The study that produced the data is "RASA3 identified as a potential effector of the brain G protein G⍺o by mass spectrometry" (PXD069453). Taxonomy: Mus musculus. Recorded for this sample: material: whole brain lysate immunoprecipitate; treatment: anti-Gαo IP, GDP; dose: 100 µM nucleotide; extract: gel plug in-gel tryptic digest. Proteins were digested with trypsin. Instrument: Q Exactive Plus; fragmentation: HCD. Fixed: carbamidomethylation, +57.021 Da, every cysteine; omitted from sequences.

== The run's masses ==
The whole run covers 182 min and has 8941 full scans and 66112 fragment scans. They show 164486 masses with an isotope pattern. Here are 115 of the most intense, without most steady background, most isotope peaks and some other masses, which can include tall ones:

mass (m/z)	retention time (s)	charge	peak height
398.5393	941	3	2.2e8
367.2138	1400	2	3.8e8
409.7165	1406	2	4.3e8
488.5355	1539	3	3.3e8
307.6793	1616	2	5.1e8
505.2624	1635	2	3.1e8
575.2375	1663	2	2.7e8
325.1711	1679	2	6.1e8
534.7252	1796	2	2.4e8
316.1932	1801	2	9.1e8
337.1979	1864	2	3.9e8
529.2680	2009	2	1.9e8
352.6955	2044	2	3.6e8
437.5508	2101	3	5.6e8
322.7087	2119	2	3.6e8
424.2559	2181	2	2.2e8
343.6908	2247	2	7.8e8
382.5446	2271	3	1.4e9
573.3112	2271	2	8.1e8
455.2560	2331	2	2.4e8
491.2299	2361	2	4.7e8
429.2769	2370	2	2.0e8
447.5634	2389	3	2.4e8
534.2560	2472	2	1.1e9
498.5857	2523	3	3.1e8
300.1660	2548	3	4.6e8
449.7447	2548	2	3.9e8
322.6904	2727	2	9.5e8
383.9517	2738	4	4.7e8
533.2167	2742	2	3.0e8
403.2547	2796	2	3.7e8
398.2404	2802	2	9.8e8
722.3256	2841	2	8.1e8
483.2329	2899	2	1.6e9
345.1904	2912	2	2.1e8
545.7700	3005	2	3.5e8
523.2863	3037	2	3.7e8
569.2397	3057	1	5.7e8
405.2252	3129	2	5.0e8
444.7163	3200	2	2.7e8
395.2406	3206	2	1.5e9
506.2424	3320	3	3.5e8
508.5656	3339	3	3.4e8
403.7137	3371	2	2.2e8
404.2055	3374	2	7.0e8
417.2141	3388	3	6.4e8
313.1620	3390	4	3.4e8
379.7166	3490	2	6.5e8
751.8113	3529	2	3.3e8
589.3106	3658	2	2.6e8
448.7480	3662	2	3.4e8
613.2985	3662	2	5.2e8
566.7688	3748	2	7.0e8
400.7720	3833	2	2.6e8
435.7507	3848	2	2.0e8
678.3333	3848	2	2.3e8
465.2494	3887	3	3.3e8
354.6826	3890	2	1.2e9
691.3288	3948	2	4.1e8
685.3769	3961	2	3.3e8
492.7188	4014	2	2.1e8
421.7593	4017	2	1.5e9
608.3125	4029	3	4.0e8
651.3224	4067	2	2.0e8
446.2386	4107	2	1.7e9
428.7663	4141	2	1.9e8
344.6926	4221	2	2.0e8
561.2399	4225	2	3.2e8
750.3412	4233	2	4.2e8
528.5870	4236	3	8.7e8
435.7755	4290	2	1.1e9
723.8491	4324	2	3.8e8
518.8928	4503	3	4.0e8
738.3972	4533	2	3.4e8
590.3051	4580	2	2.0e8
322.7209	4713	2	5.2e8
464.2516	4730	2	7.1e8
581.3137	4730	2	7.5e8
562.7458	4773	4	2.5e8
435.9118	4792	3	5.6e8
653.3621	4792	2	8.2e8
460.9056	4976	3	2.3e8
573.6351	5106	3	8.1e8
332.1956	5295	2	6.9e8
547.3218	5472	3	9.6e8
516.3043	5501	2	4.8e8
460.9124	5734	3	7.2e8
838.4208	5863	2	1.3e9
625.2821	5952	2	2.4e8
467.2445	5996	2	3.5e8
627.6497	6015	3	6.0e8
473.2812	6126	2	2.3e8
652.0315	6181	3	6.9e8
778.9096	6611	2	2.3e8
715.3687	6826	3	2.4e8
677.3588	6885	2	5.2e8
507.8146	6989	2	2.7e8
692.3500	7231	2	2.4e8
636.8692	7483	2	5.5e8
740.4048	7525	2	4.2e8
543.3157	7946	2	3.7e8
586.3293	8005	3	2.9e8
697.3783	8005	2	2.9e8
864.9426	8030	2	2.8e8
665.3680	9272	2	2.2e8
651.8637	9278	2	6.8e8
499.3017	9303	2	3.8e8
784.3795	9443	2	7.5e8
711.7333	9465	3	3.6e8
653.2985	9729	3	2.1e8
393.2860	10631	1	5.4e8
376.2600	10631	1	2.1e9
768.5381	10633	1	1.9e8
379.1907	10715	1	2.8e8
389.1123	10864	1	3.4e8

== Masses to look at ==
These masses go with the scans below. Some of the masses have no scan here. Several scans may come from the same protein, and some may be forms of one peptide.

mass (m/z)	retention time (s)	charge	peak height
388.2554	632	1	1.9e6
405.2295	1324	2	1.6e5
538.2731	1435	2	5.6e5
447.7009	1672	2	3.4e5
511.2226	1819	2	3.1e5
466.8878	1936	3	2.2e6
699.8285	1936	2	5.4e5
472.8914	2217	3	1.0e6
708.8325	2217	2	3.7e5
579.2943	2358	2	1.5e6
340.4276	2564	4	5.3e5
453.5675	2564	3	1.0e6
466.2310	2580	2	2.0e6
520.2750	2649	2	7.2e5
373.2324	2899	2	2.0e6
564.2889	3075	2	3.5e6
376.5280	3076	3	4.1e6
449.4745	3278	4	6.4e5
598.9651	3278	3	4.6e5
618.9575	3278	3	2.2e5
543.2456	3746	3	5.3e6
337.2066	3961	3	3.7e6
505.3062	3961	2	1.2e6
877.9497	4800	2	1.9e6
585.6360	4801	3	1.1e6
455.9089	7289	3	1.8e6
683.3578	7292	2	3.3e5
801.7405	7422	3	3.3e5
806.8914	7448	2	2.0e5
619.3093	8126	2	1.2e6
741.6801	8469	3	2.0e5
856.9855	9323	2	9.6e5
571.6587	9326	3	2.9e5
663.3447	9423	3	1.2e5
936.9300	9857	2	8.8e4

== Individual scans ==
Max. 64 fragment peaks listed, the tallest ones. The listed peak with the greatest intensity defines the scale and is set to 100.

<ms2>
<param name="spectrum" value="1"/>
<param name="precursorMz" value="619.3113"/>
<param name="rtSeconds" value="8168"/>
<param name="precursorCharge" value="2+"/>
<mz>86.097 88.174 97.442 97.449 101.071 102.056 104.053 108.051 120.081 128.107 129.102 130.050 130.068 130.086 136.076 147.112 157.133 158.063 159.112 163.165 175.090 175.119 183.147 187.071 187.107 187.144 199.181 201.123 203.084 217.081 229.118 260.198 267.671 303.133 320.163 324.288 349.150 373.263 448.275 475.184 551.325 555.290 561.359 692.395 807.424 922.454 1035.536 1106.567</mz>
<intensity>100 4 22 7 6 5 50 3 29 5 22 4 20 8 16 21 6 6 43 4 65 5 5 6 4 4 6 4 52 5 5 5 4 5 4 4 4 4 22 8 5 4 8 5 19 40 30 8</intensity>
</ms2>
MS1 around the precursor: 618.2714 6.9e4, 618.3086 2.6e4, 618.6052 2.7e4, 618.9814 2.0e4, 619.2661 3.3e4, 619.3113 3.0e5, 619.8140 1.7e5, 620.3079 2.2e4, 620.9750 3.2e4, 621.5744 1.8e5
Sequence: MALDDMISTLK
Est. probability: 99%
Not ruled out: none in contention
Source protein: T-complex protein 1 subunit gamma (Cct3, P80318)
Peak labels: 147.11 is y1 | 260.20 is y2 | 448.28 is y4 | 561.36 is y5 | 692.40 is y6 | 807.42 is y7 | 922.45 is y8 | 1035.54 is y9 | 1106.57 is y10 | 203.08 is b2 | 129.10 is y1-H2O | 130.09 is y1-NH3 | 175.09 is a2 | 201.12 is internal-IS | 229.12 is internal-LD | 475.18 is internal-LDDM | 86.10 is L/I immonium | 104.05 is M immonium

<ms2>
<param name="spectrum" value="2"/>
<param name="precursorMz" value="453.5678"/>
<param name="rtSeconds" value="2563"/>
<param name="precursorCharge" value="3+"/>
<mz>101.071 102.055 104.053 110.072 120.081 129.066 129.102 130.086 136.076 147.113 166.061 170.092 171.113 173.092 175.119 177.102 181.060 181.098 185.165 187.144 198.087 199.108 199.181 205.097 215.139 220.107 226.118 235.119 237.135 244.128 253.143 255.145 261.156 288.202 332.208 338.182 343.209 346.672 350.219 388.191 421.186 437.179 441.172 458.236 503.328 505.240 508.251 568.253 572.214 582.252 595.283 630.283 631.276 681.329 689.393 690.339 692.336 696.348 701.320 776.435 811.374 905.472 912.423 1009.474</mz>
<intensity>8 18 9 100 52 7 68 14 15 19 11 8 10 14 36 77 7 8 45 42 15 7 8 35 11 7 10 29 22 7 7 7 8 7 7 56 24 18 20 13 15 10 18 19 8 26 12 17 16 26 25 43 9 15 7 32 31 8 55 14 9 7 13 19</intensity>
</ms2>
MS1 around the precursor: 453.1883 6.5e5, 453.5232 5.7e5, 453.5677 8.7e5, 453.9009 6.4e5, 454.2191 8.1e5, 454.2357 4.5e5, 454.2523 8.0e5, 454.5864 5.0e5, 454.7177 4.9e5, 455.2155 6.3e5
Sequence: LVHPTDKFCNK
Est. probability: 99%
Not ruled out: none in contention
Source protein: Cytoplasmic FMR1-interacting protein 2 (Cyfip2, Q5SQX6)
Peak labels: 147.11 is y1 | 261.16 is y2 | 421.19 is y3 | 568.25 is y4 | 696.35 is y5 | 811.37 is y6 | 912.42 is y7 | 1009.47 is y8 | 505.24 is y8++ | 350.22 is b3 | 129.10 is y1-H2O | 130.09 is y1-NH3 | 244.13 is y2-NH3 | 332.21 is b3-H2O | 185.17 is a2 | 110.07 is H immonium | 120.08 is F immonium

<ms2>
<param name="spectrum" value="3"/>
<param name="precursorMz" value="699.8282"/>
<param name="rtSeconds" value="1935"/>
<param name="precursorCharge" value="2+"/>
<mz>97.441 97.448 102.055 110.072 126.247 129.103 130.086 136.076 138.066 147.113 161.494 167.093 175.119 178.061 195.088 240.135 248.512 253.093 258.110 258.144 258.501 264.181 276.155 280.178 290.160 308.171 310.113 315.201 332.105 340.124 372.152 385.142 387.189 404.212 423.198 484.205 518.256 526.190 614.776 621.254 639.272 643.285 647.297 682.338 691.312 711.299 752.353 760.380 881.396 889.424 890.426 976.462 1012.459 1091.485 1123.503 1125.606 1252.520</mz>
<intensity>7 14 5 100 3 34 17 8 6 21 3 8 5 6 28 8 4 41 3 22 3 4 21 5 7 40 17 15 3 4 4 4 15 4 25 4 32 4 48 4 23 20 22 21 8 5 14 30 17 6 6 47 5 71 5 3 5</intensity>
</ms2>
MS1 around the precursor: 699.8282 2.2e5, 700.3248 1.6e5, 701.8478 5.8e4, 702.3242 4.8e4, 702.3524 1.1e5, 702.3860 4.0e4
Sequence: IGHDSELENQEK
Est. probability: 99%
Not ruled out: none in contention
Source protein: Cytoplasmic dynein 1 intermediate chain 1 (Dync1i1, O88485)
Peak labels: 147.11 is y1 | 276.16 is y2 | 404.21 is y3 | 518.26 is y4 | 647.30 is y5 | 760.38 is y6 | 889.42 is y7 | 976.46 is y8 | 1091.49 is y9 | 614.78 is y10++ | 643.29 is y11++ | 308.17 is b3 | 423.20 is b4 | 639.27 is b6 | 752.35 is b7 | 881.40 is b8 | 1123.50 is b10 | 129.10 is y1-H2O | 130.09 is y1-NH3 | 258.14 is y2-H2O | 387.19 is y3-NH3 | 290.16 is b3-H2O | 621.25 is b6-H2O | 280.18 is a3 | 691.31 is p-NH3++ | 167.09 is internal-GH-CO | 195.09 is internal-GH | 253.09 is internal-HD | 258.11 is internal-QE | 310.11 is internal-GHD | 332.11 is internal-DSE | 340.12 is internal-HDS | 372.15 is internal-ENQ | 102.06 is E immonium | 110.07 is H immonium | 890.43 is y7 isotope

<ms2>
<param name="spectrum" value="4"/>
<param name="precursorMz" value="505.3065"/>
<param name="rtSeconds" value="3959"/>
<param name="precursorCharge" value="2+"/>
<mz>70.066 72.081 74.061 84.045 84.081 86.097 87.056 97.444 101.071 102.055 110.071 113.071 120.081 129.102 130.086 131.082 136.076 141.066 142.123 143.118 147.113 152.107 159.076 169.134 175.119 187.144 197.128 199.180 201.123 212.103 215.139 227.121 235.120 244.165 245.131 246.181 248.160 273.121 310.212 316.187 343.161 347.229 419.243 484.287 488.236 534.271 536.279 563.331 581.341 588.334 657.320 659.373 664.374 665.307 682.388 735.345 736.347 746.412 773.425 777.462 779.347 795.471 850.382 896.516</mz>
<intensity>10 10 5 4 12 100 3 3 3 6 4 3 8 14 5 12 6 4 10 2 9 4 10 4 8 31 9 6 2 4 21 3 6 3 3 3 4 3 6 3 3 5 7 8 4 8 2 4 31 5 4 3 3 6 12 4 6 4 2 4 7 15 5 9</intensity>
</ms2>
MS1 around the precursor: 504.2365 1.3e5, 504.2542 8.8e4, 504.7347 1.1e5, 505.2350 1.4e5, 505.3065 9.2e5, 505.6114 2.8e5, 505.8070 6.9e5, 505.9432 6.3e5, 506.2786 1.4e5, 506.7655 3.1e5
Sequence: LTLTPHSLK
Est. probability: 99%
Not ruled out: none in contention
Source protein: Synaptosomal-associated protein 47 (Snap47, Q8R570)
Peak labels: 147.11 is y1 | 347.23 is y3 | 484.29 is y4 | 581.34 is y5 | 682.39 is y6 | 795.47 is y7 | 896.52 is y8 | 215.14 is b2 | 129.10 is y1-H2O | 130.09 is y1-NH3 | 563.33 is y5-H2O | 664.37 is y6-H2O | 777.46 is y7-H2O | 197.13 is b2-H2O | 310.21 is b3-H2O | 187.14 is a2 | 201.12 is internal-SL | 235.12 is internal-PH | 316.19 is internal-TLT | 70.07 is P immonium | 74.06 is T immonium | 84.08 is K-NH3 immonium | 86.10 is L/I immonium | 110.07 is H immonium

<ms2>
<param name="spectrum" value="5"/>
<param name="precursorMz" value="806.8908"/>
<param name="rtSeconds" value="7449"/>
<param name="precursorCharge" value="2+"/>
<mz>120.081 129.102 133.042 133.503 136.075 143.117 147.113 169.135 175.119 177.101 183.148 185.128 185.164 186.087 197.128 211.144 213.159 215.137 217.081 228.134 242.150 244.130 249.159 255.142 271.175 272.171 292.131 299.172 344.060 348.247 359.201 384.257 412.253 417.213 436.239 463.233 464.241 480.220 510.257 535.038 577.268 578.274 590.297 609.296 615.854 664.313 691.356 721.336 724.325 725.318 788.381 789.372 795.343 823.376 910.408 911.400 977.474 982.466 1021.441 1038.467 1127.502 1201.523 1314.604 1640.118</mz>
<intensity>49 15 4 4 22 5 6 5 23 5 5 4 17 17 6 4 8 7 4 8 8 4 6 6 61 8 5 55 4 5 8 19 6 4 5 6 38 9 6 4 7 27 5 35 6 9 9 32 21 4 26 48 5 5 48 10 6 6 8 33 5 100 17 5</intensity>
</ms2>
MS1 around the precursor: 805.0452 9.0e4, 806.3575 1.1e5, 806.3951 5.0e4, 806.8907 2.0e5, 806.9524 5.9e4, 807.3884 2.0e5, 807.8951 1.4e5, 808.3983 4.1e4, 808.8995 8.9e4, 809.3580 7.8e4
Sequence: AGGLIYQWDSYSPR
Est. probability: 99%
Not ruled out: none in contention
Source protein: Trafficking protein particle complex subunit 4 (Trappc4, Q9ES56)
Peak labels: 175.12 is y1 | 272.17 is y2 | 359.20 is y3 | 609.30 is y5 | 724.33 is y6 | 910.41 is y7 | 1038.47 is y8 | 1201.52 is y9 | 1314.60 is y10 | 186.09 is b3 | 299.17 is b4 | 412.25 is b5 | 255.14 is y2-NH3 | 1021.44 is y8-NH3 | 271.18 is a4 | 384.26 is a5 | 228.13 is internal-GGL | 292.13 is internal-YQ | 136.08 is Y immonium

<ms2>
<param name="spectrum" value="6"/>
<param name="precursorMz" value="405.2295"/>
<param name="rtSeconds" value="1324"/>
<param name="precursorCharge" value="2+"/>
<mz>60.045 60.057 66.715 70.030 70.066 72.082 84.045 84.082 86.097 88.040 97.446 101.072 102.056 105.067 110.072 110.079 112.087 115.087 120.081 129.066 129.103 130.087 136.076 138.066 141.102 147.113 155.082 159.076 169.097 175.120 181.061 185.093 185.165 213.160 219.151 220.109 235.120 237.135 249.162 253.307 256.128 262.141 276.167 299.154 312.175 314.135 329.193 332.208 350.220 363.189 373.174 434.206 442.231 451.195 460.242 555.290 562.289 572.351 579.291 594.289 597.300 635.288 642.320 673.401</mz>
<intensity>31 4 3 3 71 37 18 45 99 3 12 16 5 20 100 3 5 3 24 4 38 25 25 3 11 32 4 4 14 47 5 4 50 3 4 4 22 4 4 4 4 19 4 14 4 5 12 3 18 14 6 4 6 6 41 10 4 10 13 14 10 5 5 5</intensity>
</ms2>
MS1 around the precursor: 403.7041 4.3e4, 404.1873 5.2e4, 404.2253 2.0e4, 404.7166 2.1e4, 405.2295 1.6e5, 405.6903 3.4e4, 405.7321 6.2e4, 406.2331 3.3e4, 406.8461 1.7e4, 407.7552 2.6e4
Against scan 2, this peptide measures about 549.24 Da lighter. The peaks in common include scan 2's b3 and y1. Shifted by that mass: that scan's y6 to 262.14 (y2 here), y7 to 363.19 (y3 here), y8 to 460.24 (y4 here).
Sequence: LVHPTDK
Est. probability: 95%
Not ruled out: none in contention
Source protein: Cytoplasmic FMR1-interacting protein 2 (Cyfip2, Q5SQX6) (or a close relative)
Peak labels: 147.11 is y1 | 262.14 is y2 | 363.19 is y3 | 460.24 is y4 | 597.30 is y5 | 299.15 is y5++ | 213.16 is b2 | 350.22 is b3 | 129.10 is y1-H2O | 130.09 is y1-NH3 | 442.23 is y4-H2O | 579.29 is y5-H2O | 332.21 is b3-H2O | 185.17 is a2 | 235.12 is internal-HP | 237.14 is internal-VH | 314.14 is internal-PTD | 451.20 is internal-HPTD | 70.07 is P immonium | 72.08 is V immonium | 84.08 is K-NH3 immonium | 86.10 is L/I immonium | 88.04 is D immonium | 110.07 is H immonium

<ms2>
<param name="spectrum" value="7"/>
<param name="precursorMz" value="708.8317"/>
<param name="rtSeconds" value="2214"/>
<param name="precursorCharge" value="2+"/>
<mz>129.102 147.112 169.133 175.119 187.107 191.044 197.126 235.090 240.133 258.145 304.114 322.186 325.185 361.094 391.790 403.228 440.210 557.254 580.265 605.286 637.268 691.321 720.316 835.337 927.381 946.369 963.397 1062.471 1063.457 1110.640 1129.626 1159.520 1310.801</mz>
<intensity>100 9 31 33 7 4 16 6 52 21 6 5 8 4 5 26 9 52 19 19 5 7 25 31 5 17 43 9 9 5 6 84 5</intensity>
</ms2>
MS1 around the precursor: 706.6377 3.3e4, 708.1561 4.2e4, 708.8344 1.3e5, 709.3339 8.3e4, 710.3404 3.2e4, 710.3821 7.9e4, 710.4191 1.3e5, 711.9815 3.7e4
Sequence: KEPVQDDSDLDR
Est. probability: 99%
Not ruled out: none in contention
Source protein: Cytoplasmic dynein 1 intermediate chain 1 (Dync1i1, O88485)
Peak labels: 175.12 is y1 | 403.23 is y3 | 605.29 is y5 | 720.32 is y6 | 835.34 is y7 | 963.40 is y8 | 1062.47 is y9 | 1159.52 is y10 | 580.27 is y10++ | 258.15 is b2 | 946.37 is y8-NH3 | 240.13 is b2-H2O | 169.13 is internal-PV-CO | 197.13 is internal-PV | 325.19 is internal-PVQ | 440.21 is internal-PVQD

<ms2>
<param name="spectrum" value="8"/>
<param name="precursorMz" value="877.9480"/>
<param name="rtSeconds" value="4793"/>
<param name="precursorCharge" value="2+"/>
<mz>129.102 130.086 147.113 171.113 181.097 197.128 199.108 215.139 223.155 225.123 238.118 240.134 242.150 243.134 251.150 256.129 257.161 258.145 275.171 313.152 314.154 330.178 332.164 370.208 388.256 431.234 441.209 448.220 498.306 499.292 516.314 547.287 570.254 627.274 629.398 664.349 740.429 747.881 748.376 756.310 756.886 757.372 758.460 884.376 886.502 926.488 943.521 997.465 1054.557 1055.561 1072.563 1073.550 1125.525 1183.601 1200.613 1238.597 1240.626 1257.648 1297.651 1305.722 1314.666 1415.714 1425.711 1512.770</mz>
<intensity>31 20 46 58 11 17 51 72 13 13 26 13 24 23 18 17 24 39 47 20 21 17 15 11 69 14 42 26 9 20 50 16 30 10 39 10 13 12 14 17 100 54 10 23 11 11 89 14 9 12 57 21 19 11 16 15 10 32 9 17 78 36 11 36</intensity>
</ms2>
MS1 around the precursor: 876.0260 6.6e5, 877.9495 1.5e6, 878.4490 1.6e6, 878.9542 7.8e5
Sequence: ELPTGGQEGEQLQLQK
Est. probability: 99%
Not ruled out: none in contention
Source protein: Synaptosomal-associated protein 47 (Snap47, Q8R570)
Peak labels: 147.11 is y1 | 275.17 is y2 | 388.26 is y3 | 516.31 is y4 | 629.40 is y5 | 886.50 is y7 | 943.52 is y8 | 1072.56 is y9 | 1200.61 is y10 | 1257.65 is y11 | 1314.67 is y12 | 1415.71 is y13 | 1512.77 is y14 | 756.89 is y14++ | 243.13 is b2 | 129.10 is y1-H2O | 130.09 is y1-NH3 | 257.16 is y2-H2O | 258.15 is y2-NH3 | 498.31 is y4-H2O | 499.29 is y4-NH3 | 740.43 is y6-NH3 | 926.49 is y8-NH3 | 1054.56 is y9-H2O | 1183.60 is y10-NH3 | 1240.63 is y11-NH3 | 747.88 is y14-H2O++ | 748.38 is y14-NH3++ | 225.12 is b2-H2O | 215.14 is a2 | 171.11 is internal-PT-CO | 181.10 is internal-PT-H2O | 199.11 is internal-PT | 238.12 is internal-PTG-H2O | 242.15 is internal-QL | 256.13 is internal-PTG | 313.15 is internal-PTGG | 370.21 is internal-QLQ | 441.21 is internal-PTGGQ | 570.25 is internal-PTGGQE

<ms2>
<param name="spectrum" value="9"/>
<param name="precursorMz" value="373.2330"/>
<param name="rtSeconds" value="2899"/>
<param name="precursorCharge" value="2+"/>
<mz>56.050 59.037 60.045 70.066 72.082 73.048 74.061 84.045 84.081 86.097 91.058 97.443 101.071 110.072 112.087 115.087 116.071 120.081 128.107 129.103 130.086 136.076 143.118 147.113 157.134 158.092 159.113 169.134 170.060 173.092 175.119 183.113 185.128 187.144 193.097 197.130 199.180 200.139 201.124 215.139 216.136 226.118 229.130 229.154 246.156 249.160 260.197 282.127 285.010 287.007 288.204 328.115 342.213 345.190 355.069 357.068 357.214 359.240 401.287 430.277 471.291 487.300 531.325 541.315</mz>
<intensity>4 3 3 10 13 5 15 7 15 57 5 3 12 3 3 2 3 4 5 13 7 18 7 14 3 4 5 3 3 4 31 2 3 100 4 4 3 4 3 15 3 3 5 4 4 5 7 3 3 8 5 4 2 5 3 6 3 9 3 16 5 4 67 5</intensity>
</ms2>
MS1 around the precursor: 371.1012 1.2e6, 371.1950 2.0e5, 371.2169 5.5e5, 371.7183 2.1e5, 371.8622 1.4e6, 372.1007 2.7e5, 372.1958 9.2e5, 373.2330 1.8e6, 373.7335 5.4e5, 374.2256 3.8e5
Sequence: TLTAIAR
Est. probability: 98%
Not ruled out: none in contention
Source protein: Importin-4 (Ipo4, Q8VI75)
Peak labels: 175.12 is y1 | 246.16 is y2 | 359.24 is y3 | 430.28 is y4 | 531.33 is y5 | 215.14 is b2 | 158.09 is y1-NH3 | 229.13 is y2-NH3 | 342.21 is y3-NH3 | 197.13 is b2-H2O | 74.06 is a1 | 187.14 is a2 | 157.13 is internal-AI-CO | 173.09 is internal-TA | 185.13 is internal-AI | 357.21 is internal-TAIA | 86.10 is L/I immonium | 112.09 is R-NH3 immonium

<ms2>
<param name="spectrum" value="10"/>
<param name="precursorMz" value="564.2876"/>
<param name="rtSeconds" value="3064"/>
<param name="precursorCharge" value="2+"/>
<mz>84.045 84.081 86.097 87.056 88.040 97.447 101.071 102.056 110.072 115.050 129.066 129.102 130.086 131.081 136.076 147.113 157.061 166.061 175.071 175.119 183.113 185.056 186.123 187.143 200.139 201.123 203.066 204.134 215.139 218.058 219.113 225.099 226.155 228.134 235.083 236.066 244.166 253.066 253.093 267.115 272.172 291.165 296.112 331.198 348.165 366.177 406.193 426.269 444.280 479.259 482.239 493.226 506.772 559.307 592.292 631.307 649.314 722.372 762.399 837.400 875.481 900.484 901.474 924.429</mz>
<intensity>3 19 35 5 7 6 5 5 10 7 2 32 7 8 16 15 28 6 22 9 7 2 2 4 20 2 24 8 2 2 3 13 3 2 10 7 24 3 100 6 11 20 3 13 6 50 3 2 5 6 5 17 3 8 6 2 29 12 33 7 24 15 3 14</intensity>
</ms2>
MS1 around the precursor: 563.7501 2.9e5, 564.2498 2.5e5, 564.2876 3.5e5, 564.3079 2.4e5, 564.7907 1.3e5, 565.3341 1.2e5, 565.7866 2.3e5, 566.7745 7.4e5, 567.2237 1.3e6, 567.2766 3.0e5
Sequence: DHLLGVSDSGK
Est. probability: 99%
Not ruled out: none in contention
Source protein: Guanine deaminase (Gda, Q9R111)
Peak labels: 147.11 is y1 | 204.13 is y2 | 291.17 is y3 | 406.19 is y4 | 493.23 is y5 | 592.29 is y6 | 649.31 is y7 | 762.40 is y8 | 875.48 is y9 | 506.77 is y10++ | 253.09 is b2 | 366.18 is b3 | 479.26 is b4 | 722.37 is b7 | 837.40 is b8 | 924.43 is b9 | 129.10 is y1-H2O | 130.09 is y1-NH3 | 186.12 is y2-H2O | 631.31 is y7-H2O | 235.08 is b2-H2O | 348.17 is b3-H2O | 88.04 is a1 | 225.10 is a2 | 175.07 is internal-SD-CO | 185.06 is internal-SD-H2O | 203.07 is internal-SD | 84.08 is K-NH3 immonium | 86.10 is L/I immonium | 110.07 is H immonium

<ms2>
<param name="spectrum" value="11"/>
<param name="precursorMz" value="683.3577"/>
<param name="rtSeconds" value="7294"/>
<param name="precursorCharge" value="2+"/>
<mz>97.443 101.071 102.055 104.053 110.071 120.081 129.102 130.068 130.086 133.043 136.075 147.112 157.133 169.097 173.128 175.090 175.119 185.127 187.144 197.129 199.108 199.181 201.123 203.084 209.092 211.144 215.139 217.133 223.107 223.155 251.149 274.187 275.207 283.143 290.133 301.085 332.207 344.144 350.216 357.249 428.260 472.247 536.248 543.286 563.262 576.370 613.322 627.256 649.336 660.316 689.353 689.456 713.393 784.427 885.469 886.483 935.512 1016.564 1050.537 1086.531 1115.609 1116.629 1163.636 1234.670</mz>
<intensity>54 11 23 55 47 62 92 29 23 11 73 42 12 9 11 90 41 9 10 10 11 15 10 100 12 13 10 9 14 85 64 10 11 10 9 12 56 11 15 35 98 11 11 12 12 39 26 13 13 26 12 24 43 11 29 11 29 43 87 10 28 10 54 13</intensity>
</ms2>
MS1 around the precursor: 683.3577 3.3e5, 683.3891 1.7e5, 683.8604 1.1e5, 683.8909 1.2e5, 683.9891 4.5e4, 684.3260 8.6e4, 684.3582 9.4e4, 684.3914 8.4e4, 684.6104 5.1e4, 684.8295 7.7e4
Relative to scan 1, the neutral mass is about 128.09 Da heavier. Recurring here: that scan's b2 and y1. Shifted by that mass: that scan's y4 to 576.37 (y5 here), y5 to 689.46 (y6 here), y7 to 935.51 (y8 here), y8 to 1050.54 (y9 here), y9 to 1163.64 (y10 here).
Sequence: MALDDMISTLKK
Est. probability: 99%
Not ruled out: none in contention
Source protein: T-complex protein 1 subunit gamma (Cct3, P80318)
Peak labels: 147.11 is y1 | 275.21 is y2 | 576.37 is y5 | 689.46 is y6 | 935.51 is y8 | 1050.54 is y9 | 1163.64 is y10 | 1234.67 is y11 | 203.08 is b2 | 129.10 is y1-H2O | 130.09 is y1-NH3 | 175.09 is a2 | 344.14 is internal-LDD | 104.05 is M immonium

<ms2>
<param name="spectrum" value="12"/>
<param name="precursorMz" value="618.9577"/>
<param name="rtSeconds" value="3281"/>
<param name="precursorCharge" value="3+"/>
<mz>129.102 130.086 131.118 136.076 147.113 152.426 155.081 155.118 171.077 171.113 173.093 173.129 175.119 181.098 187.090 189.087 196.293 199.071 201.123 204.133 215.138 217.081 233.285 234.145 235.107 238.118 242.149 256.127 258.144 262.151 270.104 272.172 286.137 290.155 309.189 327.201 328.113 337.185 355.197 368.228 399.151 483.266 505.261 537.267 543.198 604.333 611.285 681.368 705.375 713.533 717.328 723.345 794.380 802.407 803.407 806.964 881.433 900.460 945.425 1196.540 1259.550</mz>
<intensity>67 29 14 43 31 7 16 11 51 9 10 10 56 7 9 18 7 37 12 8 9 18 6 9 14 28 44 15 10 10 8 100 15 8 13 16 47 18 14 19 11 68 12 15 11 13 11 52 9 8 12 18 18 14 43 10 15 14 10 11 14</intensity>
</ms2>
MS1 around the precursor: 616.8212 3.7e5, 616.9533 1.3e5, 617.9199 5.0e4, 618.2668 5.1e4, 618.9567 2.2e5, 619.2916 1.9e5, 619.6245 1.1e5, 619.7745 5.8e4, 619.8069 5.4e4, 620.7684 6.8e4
Sequence: IQPGTVPGCNNSM[Oxidation]PGGPR
Est. probability: 90%
Not ruled out: none in contention
Source protein: Phospholipid phosphatase-related protein type 4 (Plppr4, Q7TME0)
Peak labels: 175.12 is y1 | 272.17 is y2 | 483.27 is y5 | 717.33 is y7 | 945.43 is y9 | 242.15 is b2 | 238.12 is internal-PGT-H2O | 256.13 is internal-PGT | 258.14 is internal-GTV | 355.20 is internal-PGTV | 543.20 is internal-PGCNN

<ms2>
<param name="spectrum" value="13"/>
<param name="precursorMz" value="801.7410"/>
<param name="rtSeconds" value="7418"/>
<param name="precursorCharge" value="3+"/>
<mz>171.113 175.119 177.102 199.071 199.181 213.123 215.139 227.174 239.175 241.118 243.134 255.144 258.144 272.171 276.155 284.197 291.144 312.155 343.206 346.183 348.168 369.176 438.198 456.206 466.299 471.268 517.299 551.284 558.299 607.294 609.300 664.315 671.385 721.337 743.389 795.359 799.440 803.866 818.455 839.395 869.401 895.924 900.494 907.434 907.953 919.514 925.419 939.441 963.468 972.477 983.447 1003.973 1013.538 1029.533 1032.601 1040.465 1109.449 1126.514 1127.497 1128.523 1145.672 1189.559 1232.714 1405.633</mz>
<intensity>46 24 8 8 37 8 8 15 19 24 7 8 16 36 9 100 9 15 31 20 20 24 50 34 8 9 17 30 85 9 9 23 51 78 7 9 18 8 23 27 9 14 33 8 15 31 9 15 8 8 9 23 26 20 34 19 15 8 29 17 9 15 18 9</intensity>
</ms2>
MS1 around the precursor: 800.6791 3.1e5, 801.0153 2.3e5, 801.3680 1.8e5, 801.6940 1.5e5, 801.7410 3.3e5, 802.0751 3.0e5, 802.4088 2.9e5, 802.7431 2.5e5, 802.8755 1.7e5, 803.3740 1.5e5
Sequence: GLLIESLATM[Oxidation]ETDNRPELQEK
Est. probability: 99%
Not ruled out: none in contention
Source protein: Proteasome adapter and scaffold protein ECM29 (Ecpas, Q6PDI5)
Peak labels: 276.16 is y2 | 517.30 is y4 | 743.39 is y6 | 1013.54 is y8 | 803.87 is y13++ | 839.40 is y14++ | 895.92 is y15++ | 939.44 is y16++ | 1003.97 is y17++ | 171.11 is b2 | 284.20 is b3 | 258.14 is y2-H2O | 795.36 is y13-NH3++

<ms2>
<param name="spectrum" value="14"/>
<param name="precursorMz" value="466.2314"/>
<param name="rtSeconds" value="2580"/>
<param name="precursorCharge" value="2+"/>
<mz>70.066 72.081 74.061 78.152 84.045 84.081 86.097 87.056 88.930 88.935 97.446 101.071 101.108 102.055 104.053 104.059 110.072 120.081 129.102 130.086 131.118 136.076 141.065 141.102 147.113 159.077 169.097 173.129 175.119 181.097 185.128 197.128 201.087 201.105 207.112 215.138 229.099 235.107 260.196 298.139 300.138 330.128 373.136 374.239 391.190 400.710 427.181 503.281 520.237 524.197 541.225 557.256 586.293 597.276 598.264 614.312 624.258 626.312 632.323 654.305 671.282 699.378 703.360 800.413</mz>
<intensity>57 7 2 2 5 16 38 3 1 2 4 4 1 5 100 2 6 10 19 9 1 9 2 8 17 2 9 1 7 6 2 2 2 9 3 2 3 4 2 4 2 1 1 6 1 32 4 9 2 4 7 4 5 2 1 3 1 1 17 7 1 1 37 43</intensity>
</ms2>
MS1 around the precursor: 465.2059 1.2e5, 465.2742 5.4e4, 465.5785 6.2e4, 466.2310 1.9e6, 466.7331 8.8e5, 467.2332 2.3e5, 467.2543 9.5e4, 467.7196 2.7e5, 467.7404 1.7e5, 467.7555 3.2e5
Sequence: MPAEENLK
Est. probability: 99%
Not ruled out: none in contention
Source protein: Synaptosomal-associated protein 47 (Snap47, Q8R570)
Peak labels: 147.11 is y1 | 260.20 is y2 | 374.24 is y3 | 503.28 is y4 | 632.32 is y5 | 703.36 is y6 | 800.41 is y7 | 400.71 is y7++ | 229.10 is b2 | 300.14 is b3 | 129.10 is y1-H2O | 130.09 is y1-NH3 | 614.31 is y5-H2O | 201.11 is a2 | 141.10 is internal-PA-CO | 169.10 is internal-PA | 201.09 is internal-AE | 298.14 is internal-PAE | 330.13 is internal-AEE | 373.14 is internal-EEN | 427.18 is internal-PAEE | 541.23 is internal-PAEEN | 654.31 is internal-PAEENL | 70.07 is P immonium | 84.05 is E-H2O immonium | 84.08 is K-NH3 immonium | 86.10 is L/I immonium | 87.06 is N immonium | 101.11 is K immonium | 102.06 is E immonium | 104.05 is M immonium

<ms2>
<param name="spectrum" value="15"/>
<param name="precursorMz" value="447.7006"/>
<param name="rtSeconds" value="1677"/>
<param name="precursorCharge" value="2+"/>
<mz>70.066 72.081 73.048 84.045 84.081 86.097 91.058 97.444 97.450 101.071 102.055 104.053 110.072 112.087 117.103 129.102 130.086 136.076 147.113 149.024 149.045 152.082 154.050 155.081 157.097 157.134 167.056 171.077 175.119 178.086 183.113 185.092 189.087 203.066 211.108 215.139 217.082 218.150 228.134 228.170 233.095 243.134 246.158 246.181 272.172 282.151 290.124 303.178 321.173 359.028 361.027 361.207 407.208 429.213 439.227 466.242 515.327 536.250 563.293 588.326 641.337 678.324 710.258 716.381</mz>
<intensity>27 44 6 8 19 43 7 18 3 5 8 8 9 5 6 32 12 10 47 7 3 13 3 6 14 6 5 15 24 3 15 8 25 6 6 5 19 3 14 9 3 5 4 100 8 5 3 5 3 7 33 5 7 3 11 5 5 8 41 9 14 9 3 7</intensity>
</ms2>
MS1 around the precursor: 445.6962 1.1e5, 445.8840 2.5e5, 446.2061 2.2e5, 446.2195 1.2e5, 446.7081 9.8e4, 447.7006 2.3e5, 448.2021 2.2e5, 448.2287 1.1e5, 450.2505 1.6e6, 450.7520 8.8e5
Sequence: SEDPYQR
Est. probability: 99%
Not ruled out: none in contention
Source protein: Importin-4 (Ipo4, Q8VI75)
Peak labels: 175.12 is y1 | 303.18 is y2 | 466.24 is y3 | 563.29 is y4 | 282.15 is y4++ | 678.32 is y5 | 217.08 is b2 | 189.09 is a2 | 70.07 is P immonium | 84.05 is E-H2O immonium | 101.07 is Q immonium | 102.06 is E immonium | 112.09 is R-NH3 immonium | 136.08 is Y immonium

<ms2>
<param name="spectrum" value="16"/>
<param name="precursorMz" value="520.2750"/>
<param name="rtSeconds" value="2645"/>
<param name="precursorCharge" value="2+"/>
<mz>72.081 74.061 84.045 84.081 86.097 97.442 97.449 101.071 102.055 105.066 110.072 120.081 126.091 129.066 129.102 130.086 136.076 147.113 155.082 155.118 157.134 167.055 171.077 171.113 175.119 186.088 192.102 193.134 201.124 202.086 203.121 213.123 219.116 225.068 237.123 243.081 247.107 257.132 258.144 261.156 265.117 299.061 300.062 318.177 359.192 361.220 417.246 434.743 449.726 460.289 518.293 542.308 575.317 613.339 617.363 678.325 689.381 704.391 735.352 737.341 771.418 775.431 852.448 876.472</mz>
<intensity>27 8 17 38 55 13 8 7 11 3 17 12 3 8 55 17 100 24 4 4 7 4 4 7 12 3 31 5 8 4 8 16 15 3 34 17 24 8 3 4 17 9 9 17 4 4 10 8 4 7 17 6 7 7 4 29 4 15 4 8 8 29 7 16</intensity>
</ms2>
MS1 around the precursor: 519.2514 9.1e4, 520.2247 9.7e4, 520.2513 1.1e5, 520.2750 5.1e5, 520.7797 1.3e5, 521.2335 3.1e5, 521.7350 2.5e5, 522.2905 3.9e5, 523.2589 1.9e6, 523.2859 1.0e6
Sequence: YTASVTVGNK
Est. probability: 99%
Not ruled out: none in contention
Source protein: Rho-related GTP-binding protein RhoF (Rhof, Q8BYP3)
Peak labels: 147.11 is y1 | 261.16 is y2 | 318.18 is y3 | 417.25 is y4 | 518.29 is y5 | 617.36 is y6 | 704.39 is y7 | 775.43 is y8 | 876.47 is y9 | 265.12 is b2 | 129.10 is y1-H2O | 130.09 is y1-NH3 | 247.11 is b2-H2O | 237.12 is a2 | 258.14 is internal-ASV | 359.19 is internal-TASV | 72.08 is V immonium | 74.06 is T immonium | 84.08 is K-NH3 immonium | 136.08 is Y immonium

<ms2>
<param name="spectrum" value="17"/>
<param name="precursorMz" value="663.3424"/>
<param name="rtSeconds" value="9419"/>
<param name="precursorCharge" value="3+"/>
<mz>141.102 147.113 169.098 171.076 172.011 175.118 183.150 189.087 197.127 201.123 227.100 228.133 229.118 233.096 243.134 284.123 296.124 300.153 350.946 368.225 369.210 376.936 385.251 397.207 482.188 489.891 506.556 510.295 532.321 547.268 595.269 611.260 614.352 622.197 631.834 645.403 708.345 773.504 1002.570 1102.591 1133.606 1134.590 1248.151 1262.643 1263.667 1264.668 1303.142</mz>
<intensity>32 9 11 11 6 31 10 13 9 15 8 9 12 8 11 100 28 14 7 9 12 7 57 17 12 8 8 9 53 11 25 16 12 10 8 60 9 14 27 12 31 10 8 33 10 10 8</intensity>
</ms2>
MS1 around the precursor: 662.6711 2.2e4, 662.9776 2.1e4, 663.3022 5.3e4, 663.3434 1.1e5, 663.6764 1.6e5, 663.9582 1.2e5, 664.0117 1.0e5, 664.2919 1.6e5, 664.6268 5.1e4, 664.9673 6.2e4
Sequence: ESPADLLEMNDKLFPLR
Est. probability: 99%
Not ruled out: none in contention
Source protein: Reticulon-3 (Rtn3, Q9ES97)
Peak labels: 175.12 is y1 | 385.25 is y3 | 532.32 is y4 | 645.40 is y5 | 773.50 is y6 | 1002.57 is y8 | 1133.61 is y9 | 1262.64 is y10 | 631.83 is y10++ | 368.23 is y3-NH3 | 296.12 is b3-H2O | 482.19 is b5-H2O | 595.27 is b6-H2O | 708.35 is b7-H2O | 189.09 is a2 | 141.10 is internal-PA-CO | 169.10 is internal-PA | 201.12 is internal-DL-CO | 229.12 is internal-DL | 243.13 is internal-LE | 284.12 is internal-PAD | 300.15 is internal-ADL | 397.21 is internal-PADL

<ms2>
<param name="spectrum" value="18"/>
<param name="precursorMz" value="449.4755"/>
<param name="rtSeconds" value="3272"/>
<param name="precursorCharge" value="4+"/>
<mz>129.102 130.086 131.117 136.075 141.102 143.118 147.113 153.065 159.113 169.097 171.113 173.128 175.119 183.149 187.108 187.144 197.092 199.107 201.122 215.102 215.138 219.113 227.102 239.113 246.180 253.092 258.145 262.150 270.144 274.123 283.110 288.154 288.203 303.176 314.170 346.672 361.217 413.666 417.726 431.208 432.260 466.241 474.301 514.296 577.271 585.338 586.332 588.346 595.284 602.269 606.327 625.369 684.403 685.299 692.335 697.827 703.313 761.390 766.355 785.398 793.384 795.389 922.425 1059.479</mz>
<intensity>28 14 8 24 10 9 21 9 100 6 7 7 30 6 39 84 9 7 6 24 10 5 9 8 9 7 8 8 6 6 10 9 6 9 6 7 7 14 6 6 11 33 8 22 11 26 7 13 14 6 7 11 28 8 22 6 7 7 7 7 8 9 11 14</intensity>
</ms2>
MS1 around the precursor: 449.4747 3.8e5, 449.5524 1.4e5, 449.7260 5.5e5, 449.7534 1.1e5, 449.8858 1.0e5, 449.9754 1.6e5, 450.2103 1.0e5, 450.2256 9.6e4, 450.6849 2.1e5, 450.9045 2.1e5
Sequence: SVTLPTHHETPEYQR
Est. probability: 99%
Not ruled out: none in contention
Source protein: Acyl-coenzyme A thioesterase 11 (Acot11, Q8VHQ9)
Peak labels: 175.12 is y1 | 303.18 is y2 | 466.24 is y3 | 595.28 is y4 | 692.34 is y5 | 346.67 is y5++ | 793.38 is y6 | 922.43 is y7 | 1059.48 is y8 | 697.83 is y11++ | 187.11 is b2 | 288.15 is b3 | 577.27 is y4-H2O | 169.10 is b2-H2O | 270.14 is b3-H2O | 159.11 is a2 | 602.27 is internal-PTHHE | 703.31 is internal-PTHHET | 136.08 is Y immonium

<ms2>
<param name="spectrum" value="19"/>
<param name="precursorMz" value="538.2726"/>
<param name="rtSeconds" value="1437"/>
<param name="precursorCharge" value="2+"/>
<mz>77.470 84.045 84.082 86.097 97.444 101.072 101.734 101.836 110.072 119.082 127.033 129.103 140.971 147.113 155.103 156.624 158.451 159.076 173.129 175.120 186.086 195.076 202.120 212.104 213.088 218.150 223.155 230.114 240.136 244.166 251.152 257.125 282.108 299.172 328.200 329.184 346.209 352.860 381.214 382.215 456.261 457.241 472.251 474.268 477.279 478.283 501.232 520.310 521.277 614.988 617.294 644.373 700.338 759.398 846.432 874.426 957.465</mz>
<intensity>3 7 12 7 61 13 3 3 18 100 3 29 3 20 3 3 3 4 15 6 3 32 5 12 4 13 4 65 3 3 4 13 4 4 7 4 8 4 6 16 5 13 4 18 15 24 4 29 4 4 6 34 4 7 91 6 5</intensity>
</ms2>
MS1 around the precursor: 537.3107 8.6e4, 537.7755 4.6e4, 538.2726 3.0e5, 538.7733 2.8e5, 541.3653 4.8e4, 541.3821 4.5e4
Sequence: TQSDGIQQAK
Est. probability: 99%
Not ruled out: none in contention
Source protein: Protein cereblon (Crbn, Q8C7D2)
Peak labels: 147.11 is y1 | 218.15 is y2 | 346.21 is y3 | 474.27 is y4 | 644.37 is y6 | 759.40 is y7 | 846.43 is y8 | 230.11 is b2 | 129.10 is y1-H2O | 328.20 is y3-H2O | 329.18 is y3-NH3 | 457.24 is y4-NH3 | 957.47 is y9-NH3 | 212.10 is b2-H2O | 213.09 is b2-NH3 | 202.12 is a2 | 299.17 is internal-GIQ | 84.05 is Q-NH3 immonium | 84.08 is K-NH3 immonium | 86.10 is L/I immonium | 101.07 is Q immonium

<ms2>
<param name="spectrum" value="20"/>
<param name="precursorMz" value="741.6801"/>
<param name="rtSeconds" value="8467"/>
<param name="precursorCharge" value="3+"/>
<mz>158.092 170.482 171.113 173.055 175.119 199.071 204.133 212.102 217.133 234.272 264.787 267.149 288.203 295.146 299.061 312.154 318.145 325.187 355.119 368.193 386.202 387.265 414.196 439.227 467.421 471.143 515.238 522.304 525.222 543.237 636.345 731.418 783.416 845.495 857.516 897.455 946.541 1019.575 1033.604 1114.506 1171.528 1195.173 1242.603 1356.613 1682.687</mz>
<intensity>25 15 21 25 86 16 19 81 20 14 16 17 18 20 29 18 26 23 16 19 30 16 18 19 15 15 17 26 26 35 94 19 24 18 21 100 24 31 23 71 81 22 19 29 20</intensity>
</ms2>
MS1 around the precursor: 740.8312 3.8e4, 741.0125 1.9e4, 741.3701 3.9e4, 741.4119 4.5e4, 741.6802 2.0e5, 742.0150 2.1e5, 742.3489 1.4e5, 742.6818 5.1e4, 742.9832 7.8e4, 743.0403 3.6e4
Sequence: N[Deamidated]GAGLEPNINAGGCNFNSFLR
Est. probability: 95%
Not ruled out: none in contention
Source protein: Phospholipid phosphatase-related protein type 4 (Plppr4, Q7TME0)
Peak labels: 175.12 is y1 | 288.20 is y2 | 522.30 is y4 | 636.35 is y5 | 783.42 is y6 | 897.46 is y7 | 1114.51 is y9 | 1171.53 is y10 | 1356.61 is y12 | 173.06 is b2 | 414.20 is b5 | 543.24 is b6 | 158.09 is y1-NH3 | 386.20 is a5 | 171.11 is internal-GL | 212.10 is internal-PN | 325.19 is internal-PNI | 439.23 is internal-PNIN

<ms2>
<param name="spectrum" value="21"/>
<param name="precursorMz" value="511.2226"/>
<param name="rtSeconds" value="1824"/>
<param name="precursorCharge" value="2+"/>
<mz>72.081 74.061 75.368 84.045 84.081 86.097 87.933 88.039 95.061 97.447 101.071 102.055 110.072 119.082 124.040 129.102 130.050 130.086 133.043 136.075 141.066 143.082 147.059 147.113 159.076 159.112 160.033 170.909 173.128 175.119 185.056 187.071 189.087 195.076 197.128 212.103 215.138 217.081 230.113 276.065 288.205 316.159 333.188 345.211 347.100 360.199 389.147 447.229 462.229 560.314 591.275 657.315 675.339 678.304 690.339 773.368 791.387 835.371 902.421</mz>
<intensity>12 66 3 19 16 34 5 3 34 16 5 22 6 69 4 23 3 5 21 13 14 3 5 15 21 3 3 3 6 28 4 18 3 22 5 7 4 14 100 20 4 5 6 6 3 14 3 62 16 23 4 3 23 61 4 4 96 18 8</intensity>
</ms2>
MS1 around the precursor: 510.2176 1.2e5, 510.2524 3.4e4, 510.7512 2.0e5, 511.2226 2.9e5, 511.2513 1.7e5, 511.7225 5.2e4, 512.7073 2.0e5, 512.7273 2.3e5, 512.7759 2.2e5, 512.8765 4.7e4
Sequence: GECDISGAGR
Est. probability: 99%
Not ruled out: none in contention
Source protein: Phospholipid phosphatase-related protein type 4 (Plppr4, Q7TME0)
Peak labels: 175.12 is y1 | 360.20 is y4 | 447.23 is y5 | 560.31 is y6 | 675.34 is y7 | 835.37 is y8 | 187.07 is b2 | 347.10 is b3 | 159.08 is a2 | 389.15 is internal-CDI | 84.05 is E-H2O immonium | 86.10 is L/I immonium | 88.04 is D immonium | 102.06 is E immonium | 133.04 is C(cam) immonium
Probably co-isolated: TQLSEESAR, 2+, precursor 510.75. Ions: 230.11 is b2 | 333.19 is y3 | 462.23 is y4 | 591.28 is y5 | 678.30 is y6 | 791.39 is y7

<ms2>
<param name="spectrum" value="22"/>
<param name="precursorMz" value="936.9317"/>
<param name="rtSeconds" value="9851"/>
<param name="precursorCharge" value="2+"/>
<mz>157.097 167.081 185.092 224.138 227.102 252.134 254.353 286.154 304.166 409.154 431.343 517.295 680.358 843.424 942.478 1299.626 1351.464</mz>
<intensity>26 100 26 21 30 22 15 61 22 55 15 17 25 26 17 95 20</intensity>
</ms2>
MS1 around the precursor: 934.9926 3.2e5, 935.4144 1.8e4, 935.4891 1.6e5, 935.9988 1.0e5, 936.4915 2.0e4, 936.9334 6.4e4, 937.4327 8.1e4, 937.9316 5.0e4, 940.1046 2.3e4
Sequence: [Gln->pyro-Glu]-QMPSFPEMVYYIQEK
Est. probability: 90%
Not ruled out: none in contention
Source protein: Proteasome adapter and scaffold protein ECM29 (Ecpas, Q6PDI5)
Peak labels: 517.30 is y4 | 680.36 is y5 | 843.42 is y6 | 1299.63 is y10 | 409.15 is b4-H2O

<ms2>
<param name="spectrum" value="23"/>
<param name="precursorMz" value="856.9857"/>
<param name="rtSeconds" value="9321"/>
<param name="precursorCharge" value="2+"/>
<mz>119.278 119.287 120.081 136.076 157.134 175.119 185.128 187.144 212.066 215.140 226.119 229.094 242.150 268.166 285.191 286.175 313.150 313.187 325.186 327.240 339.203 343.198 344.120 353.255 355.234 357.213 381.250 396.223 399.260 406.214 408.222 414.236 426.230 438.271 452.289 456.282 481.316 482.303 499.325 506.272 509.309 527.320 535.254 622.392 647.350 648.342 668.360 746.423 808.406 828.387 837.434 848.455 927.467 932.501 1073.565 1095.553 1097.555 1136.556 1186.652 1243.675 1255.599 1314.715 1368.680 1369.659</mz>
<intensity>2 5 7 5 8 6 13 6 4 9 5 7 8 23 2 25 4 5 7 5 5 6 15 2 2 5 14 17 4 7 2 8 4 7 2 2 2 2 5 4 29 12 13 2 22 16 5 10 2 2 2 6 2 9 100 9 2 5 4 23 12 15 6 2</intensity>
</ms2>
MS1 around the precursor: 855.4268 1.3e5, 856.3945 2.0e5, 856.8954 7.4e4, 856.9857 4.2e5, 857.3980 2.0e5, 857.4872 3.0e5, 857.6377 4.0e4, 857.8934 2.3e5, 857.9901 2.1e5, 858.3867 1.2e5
Sequence: AITIAGIPQSIIECVK
Est. probability: 99%
Not ruled out: none in contention
Source protein: Poly(rC)-binding protein 2 (Pcbp2, Q61990)
Peak labels: 406.21 is y3 | 535.25 is y4 | 648.34 is y5 | 848.46 is y7 | 1073.57 is y9 | 1186.65 is y10 | 1243.68 is y11 | 1314.72 is y12 | 185.13 is b2 | 286.18 is b3 | 399.26 is b4 | 527.32 is b6 | 268.17 is b3-H2O | 381.25 is b4-H2O | 452.29 is b5-H2O | 509.31 is b6-H2O | 622.39 is b7-H2O | 157.13 is a2 | 499.33 is a6 | 187.14 is internal-IT-CO | 215.14 is internal-IT | 226.12 is internal-PQ | 242.15 is internal-IAG | 313.15 is internal-PQS | 339.20 is internal-IPQ | 343.20 is internal-TIAG | 355.23 is internal-IAGI | 396.22 is internal-GIPQ | 668.36 is internal-PQSIIE

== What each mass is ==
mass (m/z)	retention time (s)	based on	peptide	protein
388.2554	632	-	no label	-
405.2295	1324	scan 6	LVHPTDK	Cyfip2 (or a close relative)
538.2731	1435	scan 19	TQSDGIQQAK	Crbn
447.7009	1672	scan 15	SEDPYQR	Ipo4
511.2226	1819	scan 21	GECDISGAGR	Plppr4
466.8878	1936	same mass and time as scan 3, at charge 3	IGHDSELENQEK	Dync1i1
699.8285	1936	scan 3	IGHDSELENQEK	Dync1i1
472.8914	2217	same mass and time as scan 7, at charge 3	KEPVQDDSDLDR	Dync1i1
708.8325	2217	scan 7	KEPVQDDSDLDR	Dync1i1
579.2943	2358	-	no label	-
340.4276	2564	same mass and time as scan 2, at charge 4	LVHPTDKFCNK	Cyfip2
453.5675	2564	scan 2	LVHPTDKFCNK	Cyfip2
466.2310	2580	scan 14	MPAEENLK	Snap47
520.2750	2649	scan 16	YTASVTVGNK	Rhof
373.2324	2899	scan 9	TLTAIAR	Ipo4
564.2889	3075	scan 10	DHLLGVSDSGK	Gda
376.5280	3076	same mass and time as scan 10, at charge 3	DHLLGVSDSGK	Gda
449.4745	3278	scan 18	SVTLPTHHETPEYQR	Acot11
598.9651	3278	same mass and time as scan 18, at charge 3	SVTLPTHHETPEYQR	Acot11
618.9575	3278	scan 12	IQPGTVPGCNNSM[Oxidation]PGGPR	Plppr4
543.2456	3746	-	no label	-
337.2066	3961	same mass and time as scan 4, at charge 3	LTLTPHSLK	Snap47
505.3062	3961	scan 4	LTLTPHSLK	Snap47
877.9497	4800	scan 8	ELPTGGQEGEQLQLQK	Snap47
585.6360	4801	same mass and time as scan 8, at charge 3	ELPTGGQEGEQLQLQK	Snap47
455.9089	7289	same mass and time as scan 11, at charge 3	MALDDMISTLKK	Cct3
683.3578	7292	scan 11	MALDDMISTLKK	Cct3
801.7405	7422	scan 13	GLLIESLATM[Oxidation]ETDNRPELQEK	Ecpas
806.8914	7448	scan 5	AGGLIYQWDSYSPR	Trappc4
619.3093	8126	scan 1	MALDDMISTLK	Cct3
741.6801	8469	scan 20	N[Deamidated]GAGLEPNINAGGCNFNSFLR	Plppr4
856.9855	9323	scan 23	AITIAGIPQSIIECVK	Pcbp2
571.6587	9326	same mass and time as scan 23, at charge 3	AITIAGIPQSIIECVK	Pcbp2
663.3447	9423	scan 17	ESPADLLEMNDKLFPLR	Rtn3
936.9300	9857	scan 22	[Gln->pyro-Glu]-QMPSFPEMVYYIQEK	Ecpas

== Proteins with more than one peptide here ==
- Scans 1 and 11: 2 peptides of T-complex protein 1 subunit gamma (Cct3, P80318). These scans cover residues 128-139 of its 545 residues.
- Scans 2 and 6: 2 peptides of Cytoplasmic FMR1-interacting protein 2 (Cyfip2, Q5SQX6). These scans cover residues 415-425 of its 1253 residues. 1 of the peptides could also come from a close relative.
- Scans 3 and 7: 2 peptides of Cytoplasmic dynein 1 intermediate chain 1 (Dync1i1, O88485). These scans cover residues 43-54 and 176-187 of its 628 residues.
- Scans 4, 8 and 14: 3 peptides of Synaptosomal-associated protein 47 (Snap47, Q8R570). These scans cover residues 27-35, 186-193 and 335-350 of its 413 residues.
- Scans 9 and 15: 2 peptides of Importin-4 (Ipo4, Q8VI75). These scans cover residues 183-189 and 363-369 of its 1082 residues.
- Scans 12, 20 and 21: 3 peptides of Phospholipid phosphatase-related protein type 4 (Plppr4, Q7TME0). These scans cover residues 11-20, 154-174 and 506-523 of its 766 residues.
- Scans 13 and 22: 2 peptides of Proteasome adapter and scaffold protein ECM29 (Ecpas, Q6PDI5). These scans cover residues 548-562 and 1808-1828 of its 1840 residues.